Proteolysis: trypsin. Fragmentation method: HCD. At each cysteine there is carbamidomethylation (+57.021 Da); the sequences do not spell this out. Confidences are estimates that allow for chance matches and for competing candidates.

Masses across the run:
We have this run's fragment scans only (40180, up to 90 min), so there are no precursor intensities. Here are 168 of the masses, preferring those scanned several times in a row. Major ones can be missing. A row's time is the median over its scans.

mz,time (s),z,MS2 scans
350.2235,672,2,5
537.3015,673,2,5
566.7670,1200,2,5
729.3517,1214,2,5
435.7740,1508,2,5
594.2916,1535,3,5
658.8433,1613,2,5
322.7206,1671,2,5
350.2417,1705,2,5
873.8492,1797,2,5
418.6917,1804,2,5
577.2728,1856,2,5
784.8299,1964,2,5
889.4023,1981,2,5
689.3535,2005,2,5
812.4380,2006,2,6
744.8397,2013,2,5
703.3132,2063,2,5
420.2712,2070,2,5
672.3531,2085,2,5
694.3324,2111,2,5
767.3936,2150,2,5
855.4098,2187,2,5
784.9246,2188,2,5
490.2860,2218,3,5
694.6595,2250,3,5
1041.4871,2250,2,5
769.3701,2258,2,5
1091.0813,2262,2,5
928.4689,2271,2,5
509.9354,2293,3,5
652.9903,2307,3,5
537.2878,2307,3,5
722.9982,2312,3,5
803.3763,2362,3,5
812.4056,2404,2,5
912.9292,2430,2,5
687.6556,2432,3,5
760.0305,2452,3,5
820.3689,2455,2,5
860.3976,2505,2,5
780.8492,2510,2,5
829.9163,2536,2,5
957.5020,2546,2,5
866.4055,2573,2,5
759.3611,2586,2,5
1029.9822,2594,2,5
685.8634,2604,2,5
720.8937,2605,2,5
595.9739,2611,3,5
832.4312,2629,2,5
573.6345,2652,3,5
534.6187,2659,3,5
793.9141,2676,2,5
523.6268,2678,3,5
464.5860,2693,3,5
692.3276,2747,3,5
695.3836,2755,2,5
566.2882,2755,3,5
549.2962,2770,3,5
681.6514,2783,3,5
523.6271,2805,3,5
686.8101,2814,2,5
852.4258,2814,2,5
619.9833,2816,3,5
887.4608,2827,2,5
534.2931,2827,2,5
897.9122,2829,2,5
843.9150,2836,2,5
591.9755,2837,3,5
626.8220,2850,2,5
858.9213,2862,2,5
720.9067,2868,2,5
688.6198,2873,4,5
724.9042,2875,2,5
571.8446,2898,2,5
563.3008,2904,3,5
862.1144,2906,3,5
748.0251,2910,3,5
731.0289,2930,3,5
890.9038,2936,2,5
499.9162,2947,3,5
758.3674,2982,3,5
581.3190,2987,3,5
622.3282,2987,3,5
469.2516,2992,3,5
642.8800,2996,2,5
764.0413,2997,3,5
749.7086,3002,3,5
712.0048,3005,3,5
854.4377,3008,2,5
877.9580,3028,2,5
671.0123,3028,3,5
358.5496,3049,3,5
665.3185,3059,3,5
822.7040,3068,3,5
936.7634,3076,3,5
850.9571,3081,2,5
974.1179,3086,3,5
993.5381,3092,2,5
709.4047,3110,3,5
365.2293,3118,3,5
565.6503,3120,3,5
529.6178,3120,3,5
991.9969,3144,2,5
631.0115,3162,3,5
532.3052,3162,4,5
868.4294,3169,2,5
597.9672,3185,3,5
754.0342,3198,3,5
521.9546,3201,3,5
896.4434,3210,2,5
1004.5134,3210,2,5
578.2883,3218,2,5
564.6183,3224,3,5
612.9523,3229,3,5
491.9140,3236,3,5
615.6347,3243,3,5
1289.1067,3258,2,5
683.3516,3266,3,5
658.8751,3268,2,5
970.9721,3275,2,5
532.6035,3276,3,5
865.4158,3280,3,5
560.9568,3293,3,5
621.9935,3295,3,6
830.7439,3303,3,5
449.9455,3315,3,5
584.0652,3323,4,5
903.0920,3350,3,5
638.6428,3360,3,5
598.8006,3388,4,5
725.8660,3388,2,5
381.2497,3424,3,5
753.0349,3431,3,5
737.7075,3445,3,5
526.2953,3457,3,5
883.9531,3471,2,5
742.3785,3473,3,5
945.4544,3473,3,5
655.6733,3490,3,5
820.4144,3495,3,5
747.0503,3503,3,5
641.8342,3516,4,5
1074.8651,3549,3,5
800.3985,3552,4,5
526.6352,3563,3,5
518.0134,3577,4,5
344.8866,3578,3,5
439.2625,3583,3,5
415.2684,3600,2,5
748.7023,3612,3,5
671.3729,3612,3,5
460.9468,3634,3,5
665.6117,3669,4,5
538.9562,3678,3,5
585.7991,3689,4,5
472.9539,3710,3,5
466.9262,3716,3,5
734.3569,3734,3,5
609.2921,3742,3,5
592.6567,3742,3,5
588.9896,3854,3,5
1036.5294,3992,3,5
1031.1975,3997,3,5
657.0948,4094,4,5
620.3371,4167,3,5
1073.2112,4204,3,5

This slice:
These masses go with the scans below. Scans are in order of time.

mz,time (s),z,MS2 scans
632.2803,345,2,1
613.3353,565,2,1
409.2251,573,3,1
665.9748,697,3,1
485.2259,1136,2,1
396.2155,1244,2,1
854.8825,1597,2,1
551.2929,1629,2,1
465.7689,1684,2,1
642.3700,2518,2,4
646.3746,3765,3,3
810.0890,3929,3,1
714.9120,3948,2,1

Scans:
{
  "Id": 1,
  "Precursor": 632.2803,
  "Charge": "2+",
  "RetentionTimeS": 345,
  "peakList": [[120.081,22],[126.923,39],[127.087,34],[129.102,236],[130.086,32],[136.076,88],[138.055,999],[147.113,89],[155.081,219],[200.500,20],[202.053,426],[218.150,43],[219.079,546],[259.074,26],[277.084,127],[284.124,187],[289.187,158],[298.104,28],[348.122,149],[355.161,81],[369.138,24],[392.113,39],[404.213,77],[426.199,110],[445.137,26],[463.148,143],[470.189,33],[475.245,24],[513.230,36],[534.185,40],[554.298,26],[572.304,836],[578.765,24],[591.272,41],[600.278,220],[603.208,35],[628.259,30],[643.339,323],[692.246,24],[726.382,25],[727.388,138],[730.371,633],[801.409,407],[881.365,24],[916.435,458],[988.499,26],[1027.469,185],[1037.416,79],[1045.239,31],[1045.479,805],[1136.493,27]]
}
Explained peaks: {"y1 +K": 147.113, "y2 +A": 218.150, "y3 +A": 289.187, "y4 +D": 404.213, "y5 +A": 475.245, "y6 +P": 572.304, "y7 +A": 643.339, "y8 +S": 730.371, "y9 +A": 801.409, "y10 +D": 916.435, "y11 +E": 1045.479, "b2 +AM[+15.9949]": 219.079, "b3 +E": 348.122, "b4 +D": 463.148, "b5 +A": 534.185, "y1-H2O": 129.102, "y1-NH3": 130.086, "y6-H2O": 554.298, "y11-H2O": 1027.469, "b2-CH4SO": 155.081, "b3-CH4SO": 284.124, "b4-H2O": 445.137, "b5-CH4SO": 470.189, "b6-H2O": 603.208, "b7-CH4SO": 628.259, "parent-CH4SO 2+": 600.278, "int M[+15.9949]E-H2O": 259.074, "int M[+15.9949]E": 277.084, "int APAD": 355.161, "int M[+15.9949]ED": 392.113, "int PADAA": 426.199}
Possible identities: {"AM[+15.9949]EDASAPADAAK": "99%"}

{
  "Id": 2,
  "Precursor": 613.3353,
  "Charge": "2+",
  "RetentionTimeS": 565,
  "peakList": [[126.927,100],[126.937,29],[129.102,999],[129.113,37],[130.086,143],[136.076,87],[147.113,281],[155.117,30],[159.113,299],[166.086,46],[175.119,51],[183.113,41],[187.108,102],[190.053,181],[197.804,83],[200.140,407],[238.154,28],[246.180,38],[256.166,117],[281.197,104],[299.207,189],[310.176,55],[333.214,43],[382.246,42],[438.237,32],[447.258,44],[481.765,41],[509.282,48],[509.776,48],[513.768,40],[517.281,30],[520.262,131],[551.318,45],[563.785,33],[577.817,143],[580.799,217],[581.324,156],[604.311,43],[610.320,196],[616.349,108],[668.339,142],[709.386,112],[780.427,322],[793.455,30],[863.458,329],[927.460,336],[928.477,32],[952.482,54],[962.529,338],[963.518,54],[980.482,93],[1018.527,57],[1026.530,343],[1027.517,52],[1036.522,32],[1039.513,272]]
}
Explained peaks: {"y1 +K": 147.113, "y2 +V": 246.180, "y3 +S": 333.214, "y4 +N": 447.258, "y5 +Y": 610.320, "y6 +V": 709.386, "y7 +A": 780.427, "y8 +M[+15.9949]": 927.460, "y9 +V": 1026.530, "y9 2+": 513.768, "y10 2+ +K": 577.817, "b2 +AK": 200.140, "b3 +V": 299.207, "b5 +M[+15.9949]A": 517.281, "b6 +V": 616.349, "b9 +YNS": 980.482, "y1-H2O": 129.102, "y1-NH3": 130.086, "y8-CH4SO": 863.458, "y9-CH4SO": 962.529, "b2-NH3": 183.113, "b3-H2O": 281.197, "b4-CH4SO": 382.246, "int SV-CO": 159.113, "int SV": 187.108, "immonium Y": 136.076}
Possible identities: {"AKVM[+15.9949]AVYNSVK": "99%"}

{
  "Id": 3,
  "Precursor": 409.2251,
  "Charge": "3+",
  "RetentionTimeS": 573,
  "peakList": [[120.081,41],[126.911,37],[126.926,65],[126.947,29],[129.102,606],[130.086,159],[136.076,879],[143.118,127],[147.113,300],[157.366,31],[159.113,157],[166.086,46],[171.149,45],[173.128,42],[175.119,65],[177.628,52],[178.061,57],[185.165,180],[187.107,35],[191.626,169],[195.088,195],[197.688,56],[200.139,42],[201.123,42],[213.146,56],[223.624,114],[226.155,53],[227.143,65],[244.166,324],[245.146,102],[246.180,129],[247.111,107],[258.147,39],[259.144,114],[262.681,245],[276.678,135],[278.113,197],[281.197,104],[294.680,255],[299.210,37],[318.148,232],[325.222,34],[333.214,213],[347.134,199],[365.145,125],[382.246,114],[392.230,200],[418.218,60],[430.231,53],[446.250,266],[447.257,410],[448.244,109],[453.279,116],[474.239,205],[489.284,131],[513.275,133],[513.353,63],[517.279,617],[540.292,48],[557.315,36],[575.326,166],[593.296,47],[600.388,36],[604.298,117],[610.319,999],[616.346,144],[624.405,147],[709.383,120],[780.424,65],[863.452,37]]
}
The same neutral mass as scan 2, at another charge and at about the same time. Recurring here: scan 2's b6, y1, y2, y3, y4, y5, y6 and y7.
Explained peaks: {"y1 +K": 147.113, "y2 +V": 246.180, "y3 +S": 333.214, "y4 +N": 447.257, "y5 +Y": 610.319, "y6 +V": 709.383, "y7 +A": 780.424, "b2 +AK": 200.139, "b3 +V": 299.210, "b4 +M[+15.9949]": 446.250, "b4 2+": 223.624, "b5 +A": 517.279, "b5 2+": 259.144, "b6 +V": 616.346, "b10 2+": 540.292, "y1-H2O": 129.102, "y1-NH3": 130.086, "y4-NH3": 430.231, "y5-NH3": 593.296, "b3-H2O": 281.197, "b4-CH4SO": 382.246, "b5-CH4SO": 453.279, "a5": 489.284, "int SV-CO": 159.113, "int SV": 187.107, "int VM[+15.9949]": 247.111, "int YN": 278.113, "int VM[+15.9949]A": 318.148, "int YNS-H2O": 347.134, "int YNS": 365.145, "immonium Y": 136.076}
Possible identities: {"AKVM[+15.9949]AVYNSVK": "99%"}

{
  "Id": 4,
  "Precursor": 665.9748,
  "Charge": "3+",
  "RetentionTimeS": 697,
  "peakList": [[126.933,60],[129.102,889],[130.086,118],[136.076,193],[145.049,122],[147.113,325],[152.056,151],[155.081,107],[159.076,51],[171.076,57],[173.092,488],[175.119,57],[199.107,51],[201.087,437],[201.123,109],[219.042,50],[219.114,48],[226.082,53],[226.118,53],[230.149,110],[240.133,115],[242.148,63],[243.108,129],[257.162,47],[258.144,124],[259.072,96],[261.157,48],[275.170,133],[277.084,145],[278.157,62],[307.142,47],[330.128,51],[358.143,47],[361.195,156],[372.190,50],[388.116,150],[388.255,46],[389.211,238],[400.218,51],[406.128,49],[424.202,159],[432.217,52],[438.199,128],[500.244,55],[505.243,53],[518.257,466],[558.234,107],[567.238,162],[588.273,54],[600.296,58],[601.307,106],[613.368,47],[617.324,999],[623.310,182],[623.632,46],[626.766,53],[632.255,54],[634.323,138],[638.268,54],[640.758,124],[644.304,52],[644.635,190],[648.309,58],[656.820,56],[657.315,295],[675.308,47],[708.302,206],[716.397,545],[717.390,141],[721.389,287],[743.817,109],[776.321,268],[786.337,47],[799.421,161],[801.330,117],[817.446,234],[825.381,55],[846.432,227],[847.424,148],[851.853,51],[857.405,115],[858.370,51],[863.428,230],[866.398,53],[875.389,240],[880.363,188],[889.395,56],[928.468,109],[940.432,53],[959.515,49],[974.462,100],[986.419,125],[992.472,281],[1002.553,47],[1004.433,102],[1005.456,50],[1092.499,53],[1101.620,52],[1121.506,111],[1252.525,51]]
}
Explained peaks: {"y1 +K": 147.113, "y2 +Q": 275.170, "y3 +N": 389.211, "y4 +E": 518.257, "y5 +V": 617.324, "y6 +V": 716.397, "y7 +M[+15.9949]": 863.428, "y7 2+": 432.217, "y8 +E": 992.472, "y9 +E": 1121.506, "b2 +AE": 201.087, "b3 +E": 330.128, "b7": 776.321, "b8 +V": 875.389, "b8 2+": 438.199, "b9 +E": 1004.433, "b10 2+ +E": 567.238, "b11 2+ +M[+15.9949]": 640.758, "y1-H2O": 129.102, "y1-NH3": 130.086, "y2-H2O": 257.162, "y2-NH3": 258.144, "y3-NH3": 372.190, "y4-H2O": 500.244, "y5-NH3": 600.296, "y7-CH4SO 2+": 400.218, "y8-CH4SO": 928.468, "y8-H2O": 974.462, "y14-NH3 2+": 825.381, "y15-H2O 2+": 889.395, "b8-NH3": 858.370, "b9-CH4SO": 940.432, "b9-H2O": 986.419, "b10-H2O 2+": 558.234, "a2": 173.092, "parent-CH4SO 3+": 644.635, "int NQ": 243.108, "int EM[+15.9949]-H2O": 259.072, "int EM[+15.9949]": 277.084, "int EEM[+15.9949]-H2O": 388.116, "int EEM[+15.9949]": 406.128}
Possible identities: {"AEEM[+15.9949]KGNVEEM[+15.9949]VVENQK": "99%"}

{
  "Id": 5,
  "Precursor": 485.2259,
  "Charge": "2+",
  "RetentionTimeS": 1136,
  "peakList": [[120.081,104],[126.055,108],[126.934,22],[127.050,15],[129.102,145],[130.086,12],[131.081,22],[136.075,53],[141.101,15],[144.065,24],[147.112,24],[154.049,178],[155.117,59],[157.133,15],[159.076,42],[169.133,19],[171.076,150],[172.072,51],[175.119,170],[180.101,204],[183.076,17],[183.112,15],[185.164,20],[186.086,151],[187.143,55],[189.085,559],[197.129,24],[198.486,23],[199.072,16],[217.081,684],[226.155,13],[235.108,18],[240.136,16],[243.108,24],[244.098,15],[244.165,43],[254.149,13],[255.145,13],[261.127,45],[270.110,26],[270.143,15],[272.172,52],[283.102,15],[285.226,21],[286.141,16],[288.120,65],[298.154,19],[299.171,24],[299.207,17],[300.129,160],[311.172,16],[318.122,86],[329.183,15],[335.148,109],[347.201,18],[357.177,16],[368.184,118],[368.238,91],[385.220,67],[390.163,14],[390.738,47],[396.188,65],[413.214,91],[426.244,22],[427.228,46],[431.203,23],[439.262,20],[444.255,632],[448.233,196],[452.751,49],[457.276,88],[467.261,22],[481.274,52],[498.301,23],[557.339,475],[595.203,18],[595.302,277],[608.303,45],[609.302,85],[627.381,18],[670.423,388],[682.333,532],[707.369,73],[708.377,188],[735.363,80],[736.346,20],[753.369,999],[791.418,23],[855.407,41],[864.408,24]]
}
Explained peaks: {"y1 +R": 175.119, "y2 +C": 335.148, "y3 +I": 448.233, "y4 +F": 595.302, "y4 2+": 298.154, "y5 +S": 682.333, "y6 +A": 753.369, "b2 +SE": 217.081, "b3 +A": 288.120, "y2-NH3": 318.122, "y3-NH3": 431.203, "y6-H2O": 735.363, "y6-NH3": 736.346, "y6-H2O 2+": 368.184, "y7-H2O": 864.408, "b2-H2O": 199.072, "b3-H2O": 270.110, "a2": 189.085, "int AS-CO": 131.081, "int AS": 159.076, "int SF": 235.108, "immonium F": 120.081}
Possible identities: {"SEASFICR": "99%"}

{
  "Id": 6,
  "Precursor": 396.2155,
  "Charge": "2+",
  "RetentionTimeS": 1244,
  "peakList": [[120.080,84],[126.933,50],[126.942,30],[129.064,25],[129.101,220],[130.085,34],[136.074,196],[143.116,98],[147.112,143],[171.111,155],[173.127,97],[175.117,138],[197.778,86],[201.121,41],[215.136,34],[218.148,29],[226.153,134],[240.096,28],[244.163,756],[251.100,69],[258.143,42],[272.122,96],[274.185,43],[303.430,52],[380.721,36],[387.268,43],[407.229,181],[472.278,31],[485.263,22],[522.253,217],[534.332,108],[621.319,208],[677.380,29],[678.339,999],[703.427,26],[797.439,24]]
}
Explained peaks: {"y1 +K": 147.112, "y2 +P": 244.163, "y3 +Y": 407.229, "y4 +D": 522.253, "y5 +V": 621.319, "y6 +G": 678.339, "b2 +LG": 171.111, "y1-H2O": 129.101, "y1-NH3": 130.085, "y2-H2O": 226.153, "a2": 143.116, "int GVD": 272.122, "immonium Y": 136.074}
Possible identities: {"LGVDYPK": "90%"}

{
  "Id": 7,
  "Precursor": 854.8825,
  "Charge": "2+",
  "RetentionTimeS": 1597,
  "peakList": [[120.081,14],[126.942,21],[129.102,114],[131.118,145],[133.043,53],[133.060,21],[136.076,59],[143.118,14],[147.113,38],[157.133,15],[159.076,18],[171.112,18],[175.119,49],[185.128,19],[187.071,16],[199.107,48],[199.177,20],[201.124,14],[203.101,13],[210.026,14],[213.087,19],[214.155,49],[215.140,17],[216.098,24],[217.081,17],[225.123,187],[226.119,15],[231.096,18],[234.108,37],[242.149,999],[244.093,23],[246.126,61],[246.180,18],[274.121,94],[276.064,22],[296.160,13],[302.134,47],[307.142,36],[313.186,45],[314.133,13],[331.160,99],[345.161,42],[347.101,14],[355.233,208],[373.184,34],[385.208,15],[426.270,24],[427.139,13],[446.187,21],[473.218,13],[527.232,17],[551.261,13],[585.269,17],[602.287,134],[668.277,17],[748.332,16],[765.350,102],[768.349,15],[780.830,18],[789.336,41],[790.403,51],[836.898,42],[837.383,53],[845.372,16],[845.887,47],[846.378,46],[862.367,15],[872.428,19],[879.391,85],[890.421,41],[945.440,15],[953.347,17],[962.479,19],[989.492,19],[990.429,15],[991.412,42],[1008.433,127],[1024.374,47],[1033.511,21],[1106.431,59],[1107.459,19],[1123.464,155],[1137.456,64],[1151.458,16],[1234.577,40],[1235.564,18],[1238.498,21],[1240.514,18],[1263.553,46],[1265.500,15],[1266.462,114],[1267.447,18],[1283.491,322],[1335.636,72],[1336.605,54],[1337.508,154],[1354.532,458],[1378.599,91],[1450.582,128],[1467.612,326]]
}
Explained peaks: {"y1 +N": 133.060, "y2 +T": 234.108, "y3 +P": 331.160, "y4 +D": 446.187, "y5 +R": 602.287, "y6 +Y": 765.350, "y7 +N": 879.391, "y8 +E": 1008.433, "y9 +D": 1123.464, "y10 +C": 1283.491, "y11 +A": 1354.532, "y12 +I": 1467.612, "b2 +LQ": 242.149, "b3 +I": 355.233, "b4 +A": 426.270, "b11": 1378.599, "y2-H2O": 216.098, "y2-NH3": 217.081, "y3-NH3": 314.133, "y7-NH3": 862.367, "y8-H2O": 990.429, "y8-NH3": 991.412, "y9-NH3": 1106.431, "y10-NH3": 1266.462, "y11-NH3": 1337.508, "y12-NH3": 1450.582, "y13-H2O 2+": 789.336, "b2-NH3": 225.123, "a2": 214.155, "int IA-CO": 157.133, "int PT-CO": 171.112, "int IA": 185.128, "int PT": 199.107, "int DP": 213.087, "int EN": 244.093, "int CD": 276.064, "int QIA": 313.186, "int IAC": 345.161, "int ACD": 347.101, "int QIAC": 473.218, "immonium C(cam)": 133.043, "immonium Y": 136.076}
Possible identities: {"LQIACDENYRDPTN": "99%"}

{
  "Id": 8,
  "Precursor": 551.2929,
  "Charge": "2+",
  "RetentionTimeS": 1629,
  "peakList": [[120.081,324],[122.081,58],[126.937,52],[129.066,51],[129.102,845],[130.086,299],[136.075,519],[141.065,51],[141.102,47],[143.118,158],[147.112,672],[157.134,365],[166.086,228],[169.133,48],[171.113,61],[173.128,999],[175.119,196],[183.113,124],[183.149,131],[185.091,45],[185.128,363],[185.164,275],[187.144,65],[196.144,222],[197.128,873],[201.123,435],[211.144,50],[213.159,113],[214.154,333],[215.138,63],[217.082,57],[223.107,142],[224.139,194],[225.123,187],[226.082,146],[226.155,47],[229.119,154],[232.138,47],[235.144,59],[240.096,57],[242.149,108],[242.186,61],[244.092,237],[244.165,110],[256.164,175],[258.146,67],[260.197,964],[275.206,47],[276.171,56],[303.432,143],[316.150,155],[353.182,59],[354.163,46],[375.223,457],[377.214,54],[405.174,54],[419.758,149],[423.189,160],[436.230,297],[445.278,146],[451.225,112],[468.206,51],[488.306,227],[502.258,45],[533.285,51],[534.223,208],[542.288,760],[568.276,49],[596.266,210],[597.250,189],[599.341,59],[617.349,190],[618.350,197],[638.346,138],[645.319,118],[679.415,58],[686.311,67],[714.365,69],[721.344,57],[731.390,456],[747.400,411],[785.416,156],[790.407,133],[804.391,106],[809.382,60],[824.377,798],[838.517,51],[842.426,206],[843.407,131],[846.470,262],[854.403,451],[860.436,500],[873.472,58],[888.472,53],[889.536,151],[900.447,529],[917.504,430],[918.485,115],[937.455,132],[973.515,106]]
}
Explained peaks: {"y1 +K": 147.112, "y2 +L": 260.197, "y3 +D": 375.223, "y4 +I": 488.306, "y5 +E": 617.349, "y6 +N": 731.390, "y7 +E": 860.436, "y8 +L": 973.515, "b2 +QL": 242.149, "y1-H2O": 129.102, "y1-NH3": 130.086, "y2-H2O": 242.186, "y5-H2O": 599.341, "y6-NH3": 714.365, "y7-H2O": 842.426, "y7-NH3": 843.407, "b2-H2O": 224.139, "b2-NH3": 225.123, "b3-H2O": 353.182, "b3-NH3": 354.163, "b4-NH3": 468.206, "b5-H2O": 596.266, "b5-NH3": 597.250, "b7-H2O": 824.377, "b8-H2O": 937.455, "a2": 214.154, "parent-H2O 2+": 542.288}
Possible identities: {"QLENEIDLK": "99%"}

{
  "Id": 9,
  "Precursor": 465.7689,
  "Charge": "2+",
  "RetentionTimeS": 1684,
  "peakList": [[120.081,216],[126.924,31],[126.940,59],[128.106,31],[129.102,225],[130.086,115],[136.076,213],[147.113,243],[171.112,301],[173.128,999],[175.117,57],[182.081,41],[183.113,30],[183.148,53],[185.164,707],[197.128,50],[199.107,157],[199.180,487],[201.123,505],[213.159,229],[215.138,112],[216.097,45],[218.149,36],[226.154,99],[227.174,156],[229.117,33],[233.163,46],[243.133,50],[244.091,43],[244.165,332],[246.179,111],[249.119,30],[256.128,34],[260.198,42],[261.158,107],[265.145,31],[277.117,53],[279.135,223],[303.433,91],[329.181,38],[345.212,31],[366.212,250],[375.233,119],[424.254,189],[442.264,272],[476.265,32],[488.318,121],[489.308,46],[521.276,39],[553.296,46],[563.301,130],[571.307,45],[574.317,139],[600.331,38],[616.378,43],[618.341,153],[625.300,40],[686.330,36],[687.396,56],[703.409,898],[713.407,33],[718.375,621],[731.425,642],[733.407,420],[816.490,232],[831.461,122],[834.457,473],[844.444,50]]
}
Explained peaks: {"y1 +K": 147.113, "y2 +P": 244.165, "y3 +T": 345.212, "y4 +P": 442.264, "y5 +E": 571.307, "y6 +F": 718.375, "y7 +L": 831.461, "b2 +VL": 213.159, "y1-H2O": 129.102, "y1-NH3": 130.086, "y2-H2O": 226.154, "y4-H2O": 424.254, "y5-H2O": 553.296, "a2": 185.164, "immonium F": 120.081}
Possible identities: {"VLFEPTPK": "99%"}

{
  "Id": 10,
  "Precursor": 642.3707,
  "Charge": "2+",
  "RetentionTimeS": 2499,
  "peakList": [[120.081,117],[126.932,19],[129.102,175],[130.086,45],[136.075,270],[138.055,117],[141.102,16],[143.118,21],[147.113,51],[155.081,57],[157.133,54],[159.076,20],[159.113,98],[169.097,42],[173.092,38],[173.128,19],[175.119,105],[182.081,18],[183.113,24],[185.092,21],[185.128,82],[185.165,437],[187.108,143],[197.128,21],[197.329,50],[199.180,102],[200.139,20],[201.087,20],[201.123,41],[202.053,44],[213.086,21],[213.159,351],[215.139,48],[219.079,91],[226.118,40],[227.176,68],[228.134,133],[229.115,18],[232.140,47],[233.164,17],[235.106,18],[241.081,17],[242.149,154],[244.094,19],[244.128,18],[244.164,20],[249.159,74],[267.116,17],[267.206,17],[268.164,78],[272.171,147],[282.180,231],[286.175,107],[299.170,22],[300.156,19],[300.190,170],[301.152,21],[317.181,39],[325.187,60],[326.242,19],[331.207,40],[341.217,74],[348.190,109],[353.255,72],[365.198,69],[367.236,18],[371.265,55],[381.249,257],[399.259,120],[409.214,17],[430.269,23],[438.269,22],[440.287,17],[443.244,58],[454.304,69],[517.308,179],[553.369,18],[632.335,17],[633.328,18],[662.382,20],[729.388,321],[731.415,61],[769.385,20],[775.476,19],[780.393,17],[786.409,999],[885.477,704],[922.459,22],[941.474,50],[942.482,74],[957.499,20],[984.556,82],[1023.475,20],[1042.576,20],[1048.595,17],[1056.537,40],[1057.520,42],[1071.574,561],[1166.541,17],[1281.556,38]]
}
Explained peaks: {"y1 +R": 175.119, "y2 +G": 232.140, "y3 +V": 331.207, "y5 +SV": 517.308, "y6 +D": 632.335, "y7 +P": 729.388, "y7 2+": 365.198, "y8 +G": 786.409, "y9 +V": 885.477, "y9 2+": 443.244, "y10 +V": 984.556, "y11 +S": 1071.574, "b2 +LV": 213.159, "b3 +S": 300.190, "b4 +V": 399.259, "y8-NH3": 769.385, "b3-H2O": 282.180, "b4-H2O": 381.249, "a2": 185.165, "a4": 371.265, "int GP": 155.081, "int VS-CO": 159.113, "int VS-H2O": 169.097, "int PD-CO": 185.092, "int VS": 187.108, "int PD": 213.086, "int VSV-H2O": 268.164, "int VSV": 286.175}
Possible identities: {"LVSVVGPDSVVGR": "99%"}

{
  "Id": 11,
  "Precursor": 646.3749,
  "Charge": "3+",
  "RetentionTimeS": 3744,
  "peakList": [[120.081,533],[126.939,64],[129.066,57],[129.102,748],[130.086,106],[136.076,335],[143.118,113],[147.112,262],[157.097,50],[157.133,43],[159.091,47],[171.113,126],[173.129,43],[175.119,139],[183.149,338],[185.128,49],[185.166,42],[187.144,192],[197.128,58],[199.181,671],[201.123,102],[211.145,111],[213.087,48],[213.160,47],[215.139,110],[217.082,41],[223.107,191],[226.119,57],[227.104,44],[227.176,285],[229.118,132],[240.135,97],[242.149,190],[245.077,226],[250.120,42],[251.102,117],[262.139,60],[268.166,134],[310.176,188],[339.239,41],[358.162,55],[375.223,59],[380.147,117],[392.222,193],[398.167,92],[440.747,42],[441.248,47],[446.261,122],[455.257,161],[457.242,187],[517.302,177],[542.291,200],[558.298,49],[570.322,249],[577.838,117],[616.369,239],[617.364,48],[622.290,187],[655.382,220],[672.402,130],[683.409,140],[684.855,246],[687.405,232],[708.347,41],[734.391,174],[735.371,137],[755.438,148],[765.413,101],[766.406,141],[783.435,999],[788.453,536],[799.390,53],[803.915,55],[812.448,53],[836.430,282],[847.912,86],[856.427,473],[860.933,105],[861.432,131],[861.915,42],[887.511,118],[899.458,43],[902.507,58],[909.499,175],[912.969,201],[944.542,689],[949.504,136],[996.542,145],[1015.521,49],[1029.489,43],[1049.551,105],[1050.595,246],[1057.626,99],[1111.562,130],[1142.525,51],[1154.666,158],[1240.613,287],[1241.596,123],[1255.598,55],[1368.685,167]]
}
Explained peaks: {"y1 +K": 147.112, "y2 +D": 262.139, "y3 +L": 375.223, "y4 +A": 446.261, "y5 +A": 517.302, "y6 +V": 616.369, "y7 +A": 687.405, "y8 +T": 788.453, "y9 +V": 887.511, "y10 +G": 944.542, "y11 +L": 1057.626, "y12 +P": 1154.666, "y12 2+": 577.838, "b5": 542.291, "b6 +L": 655.382, "b7 +Q": 783.435, "b7 2+": 392.222, "b8 2+ +P": 440.747, "b10 +LG": 1050.595, "y1-H2O": 129.102, "y1-NH3": 130.086, "b7-NH3": 766.406, "a7": 755.438, "int AVA": 242.149, "int PLG": 268.166}
Possible identities: {"KGQVELQPLGVTAVAALDK": "99%"}

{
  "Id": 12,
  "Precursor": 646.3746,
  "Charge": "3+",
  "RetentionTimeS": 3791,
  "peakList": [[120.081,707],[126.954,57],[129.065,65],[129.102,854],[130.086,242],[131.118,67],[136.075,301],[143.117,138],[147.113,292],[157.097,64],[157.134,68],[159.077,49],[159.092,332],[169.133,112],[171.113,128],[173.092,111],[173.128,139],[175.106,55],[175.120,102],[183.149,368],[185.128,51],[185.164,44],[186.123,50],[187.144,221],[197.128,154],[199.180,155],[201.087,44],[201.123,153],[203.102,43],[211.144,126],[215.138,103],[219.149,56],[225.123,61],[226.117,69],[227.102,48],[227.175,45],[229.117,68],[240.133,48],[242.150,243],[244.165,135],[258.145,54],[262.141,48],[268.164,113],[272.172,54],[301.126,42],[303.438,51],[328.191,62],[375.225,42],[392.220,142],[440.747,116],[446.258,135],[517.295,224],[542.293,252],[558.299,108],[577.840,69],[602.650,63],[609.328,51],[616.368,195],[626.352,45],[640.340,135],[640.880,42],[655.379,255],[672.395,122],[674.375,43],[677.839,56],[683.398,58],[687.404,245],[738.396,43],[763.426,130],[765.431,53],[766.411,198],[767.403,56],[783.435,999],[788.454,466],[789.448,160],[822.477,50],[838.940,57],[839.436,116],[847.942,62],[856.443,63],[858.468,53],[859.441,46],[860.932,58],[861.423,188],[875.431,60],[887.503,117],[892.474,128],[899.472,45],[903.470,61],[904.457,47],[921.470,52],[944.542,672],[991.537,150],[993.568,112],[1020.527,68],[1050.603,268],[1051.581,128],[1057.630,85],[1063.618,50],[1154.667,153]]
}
The same precursor as scan 11. Recurring here: that scan's y6, y7, y8, y9, y10, y11, y12 and y12 2+.
Explained peaks: {"y1 +K": 147.113, "y2 +D": 262.141, "y3 +L": 375.225, "y4 +A": 446.258, "y5 +A": 517.295, "y6 +V": 616.368, "y7 +A": 687.404, "y8 +T": 788.454, "y9 +V": 887.503, "y10 +G": 944.542, "y11 +L": 1057.630, "y12 +P": 1154.667, "y12 2+": 577.840, "b2 +KG": 186.123, "b5 +QVE": 542.293, "b6 +L": 655.379, "b6 2+": 328.191, "b7 +Q": 783.435, "b7 2+": 392.220, "b8 2+ +P": 440.747, "b9 +L": 993.568, "b10 +G": 1050.603, "y1-H2O": 129.102, "y1-NH3": 130.086, "b7-H2O": 765.431, "b7-NH3": 766.411, "int GVT-H2O": 240.133, "int AVA": 242.150, "int GVT": 258.145, "int PLG": 268.164}
Possible identities: {"KGQVELQPLGVTAVAALDK": "99%"}

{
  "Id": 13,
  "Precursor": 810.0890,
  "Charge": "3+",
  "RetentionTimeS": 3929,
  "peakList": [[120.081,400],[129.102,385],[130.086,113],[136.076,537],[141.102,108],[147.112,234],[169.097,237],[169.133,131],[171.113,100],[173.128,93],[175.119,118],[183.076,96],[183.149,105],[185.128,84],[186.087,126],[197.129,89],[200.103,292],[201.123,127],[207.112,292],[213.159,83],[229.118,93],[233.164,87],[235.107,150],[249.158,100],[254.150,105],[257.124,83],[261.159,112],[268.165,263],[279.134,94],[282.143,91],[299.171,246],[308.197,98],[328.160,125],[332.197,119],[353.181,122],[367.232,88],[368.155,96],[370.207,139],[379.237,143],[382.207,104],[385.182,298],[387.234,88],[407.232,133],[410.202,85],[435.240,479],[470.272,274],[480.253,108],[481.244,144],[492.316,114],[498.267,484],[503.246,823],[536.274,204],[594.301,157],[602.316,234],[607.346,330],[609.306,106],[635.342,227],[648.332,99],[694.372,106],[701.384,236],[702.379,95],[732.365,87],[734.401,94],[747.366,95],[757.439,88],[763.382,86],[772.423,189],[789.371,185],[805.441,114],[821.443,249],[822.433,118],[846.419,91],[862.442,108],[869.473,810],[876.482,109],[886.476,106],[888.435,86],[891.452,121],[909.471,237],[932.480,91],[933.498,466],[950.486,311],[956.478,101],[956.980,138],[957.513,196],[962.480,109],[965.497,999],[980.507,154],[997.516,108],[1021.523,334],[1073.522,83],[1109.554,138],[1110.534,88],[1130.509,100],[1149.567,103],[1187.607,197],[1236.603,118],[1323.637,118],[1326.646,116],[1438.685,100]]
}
Explained peaks: {"y1 +K": 147.112, "y3 +M[+15.9949]L": 407.232, "y4 +E": 536.274, "y5 +V": 635.342, "y6 +V": 734.401, "y7 +S": 821.443, "y8 +E": 950.486, "y9 +A": 1021.523, "y10 +Q": 1149.567, "y11 +S": 1236.603, "y12 +S": 1323.637, "y13 +D": 1438.685, "y18 2+": 965.497, "b2 +AQ": 200.103, "b3 +Q": 328.160, "b4 +G": 385.182, "b5 +I": 498.267, "b9": 876.482, "y1-H2O": 129.102, "y1-NH3": 130.086, "y7-CH4SO": 757.439, "y8-H2O": 932.480, "y18-CH4SO 2+": 933.498, "y18-H2O 2+": 956.478, "y18-NH3 2+": 956.980, "b2-NH3": 183.076, "b4-NH3": 368.155, "b5-H2O": 480.253, "b5-NH3": 481.244, "a5": 470.272, "int GIP": 268.165, "int QGI": 299.171, "int IPP": 308.197, "int PPLAL": 492.316, "int PPLALD": 607.346}
Possible identities: {"AQQGIPPLALDSSQAESVVEM[+15.9949]LK via the M+1 peak": "99%"}

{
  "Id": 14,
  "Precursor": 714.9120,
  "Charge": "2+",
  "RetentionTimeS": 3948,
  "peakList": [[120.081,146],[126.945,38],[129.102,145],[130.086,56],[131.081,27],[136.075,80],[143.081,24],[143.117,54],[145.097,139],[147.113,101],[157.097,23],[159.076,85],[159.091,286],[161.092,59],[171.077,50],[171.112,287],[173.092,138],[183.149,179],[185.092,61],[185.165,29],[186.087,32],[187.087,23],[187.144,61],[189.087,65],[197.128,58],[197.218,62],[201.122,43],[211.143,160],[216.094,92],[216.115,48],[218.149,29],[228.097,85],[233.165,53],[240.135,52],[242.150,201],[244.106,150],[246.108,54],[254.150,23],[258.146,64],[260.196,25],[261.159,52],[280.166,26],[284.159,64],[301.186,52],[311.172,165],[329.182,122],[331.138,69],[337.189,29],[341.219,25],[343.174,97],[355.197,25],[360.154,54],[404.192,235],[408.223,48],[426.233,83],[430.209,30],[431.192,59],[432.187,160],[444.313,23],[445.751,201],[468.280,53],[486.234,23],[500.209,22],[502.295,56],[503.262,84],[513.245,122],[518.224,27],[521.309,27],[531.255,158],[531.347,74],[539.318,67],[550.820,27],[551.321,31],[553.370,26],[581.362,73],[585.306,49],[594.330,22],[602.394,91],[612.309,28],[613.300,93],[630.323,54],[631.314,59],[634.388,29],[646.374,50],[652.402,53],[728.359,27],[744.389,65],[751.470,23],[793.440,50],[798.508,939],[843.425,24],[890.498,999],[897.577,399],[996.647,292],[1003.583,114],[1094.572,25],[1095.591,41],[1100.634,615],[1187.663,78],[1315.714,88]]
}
Explained peaks: {"y1 +K": 147.113, "y2 +L": 260.196, "y5 +ASI": 531.347, "y6 +D": 646.374, "y7 +F": 793.440, "y8 +P": 890.498, "y8 2+": 445.751, "y9 +L": 1003.583, "y9 2+": 502.295, "y10 +P": 1100.634, "y10 2+": 550.820, "y11 +S": 1187.663, "y11 2+": 594.330, "y13 +GA": 1315.714, "b2 +IG": 171.112, "b3 +A": 242.150, "b4 +S": 329.182, "b5 +P": 426.233, "b6 +L": 539.318, "y1-H2O": 129.102, "y1-NH3": 130.086, "b4-H2O": 311.172, "b5-H2O": 408.223, "b6-H2O": 521.309, "a2": 143.117, "a4": 301.186, "int PFD": 360.154, "int PFDA": 431.192, "int PFDAS": 518.224, "immonium F": 120.081, "y10 2+ isotope": 551.321}
Possible identities: {"IGASPLPFDASILK": "99%"}

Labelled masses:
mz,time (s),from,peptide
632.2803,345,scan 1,AM[+15.9949]EDASAPADAAK
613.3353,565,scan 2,AKVM[+15.9949]AVYNSVK
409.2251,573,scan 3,AKVM[+15.9949]AVYNSVK
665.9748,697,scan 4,AEEM[+15.9949]KGNVEEM[+15.9949]VVENQK
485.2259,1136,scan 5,SEASFICR
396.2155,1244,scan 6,LGVDYPK
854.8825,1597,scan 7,LQIACDENYRDPTN
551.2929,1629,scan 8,QLENEIDLK
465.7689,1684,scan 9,VLFEPTPK
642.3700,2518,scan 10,LVSVVGPDSVVGR
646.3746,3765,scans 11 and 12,KGQVELQPLGVTAVAALDK
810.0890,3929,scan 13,AQQGIPPLALDSSQAESVVEM[+15.9949]LK via the M+1 peak
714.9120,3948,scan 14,IGASPLPFDASILK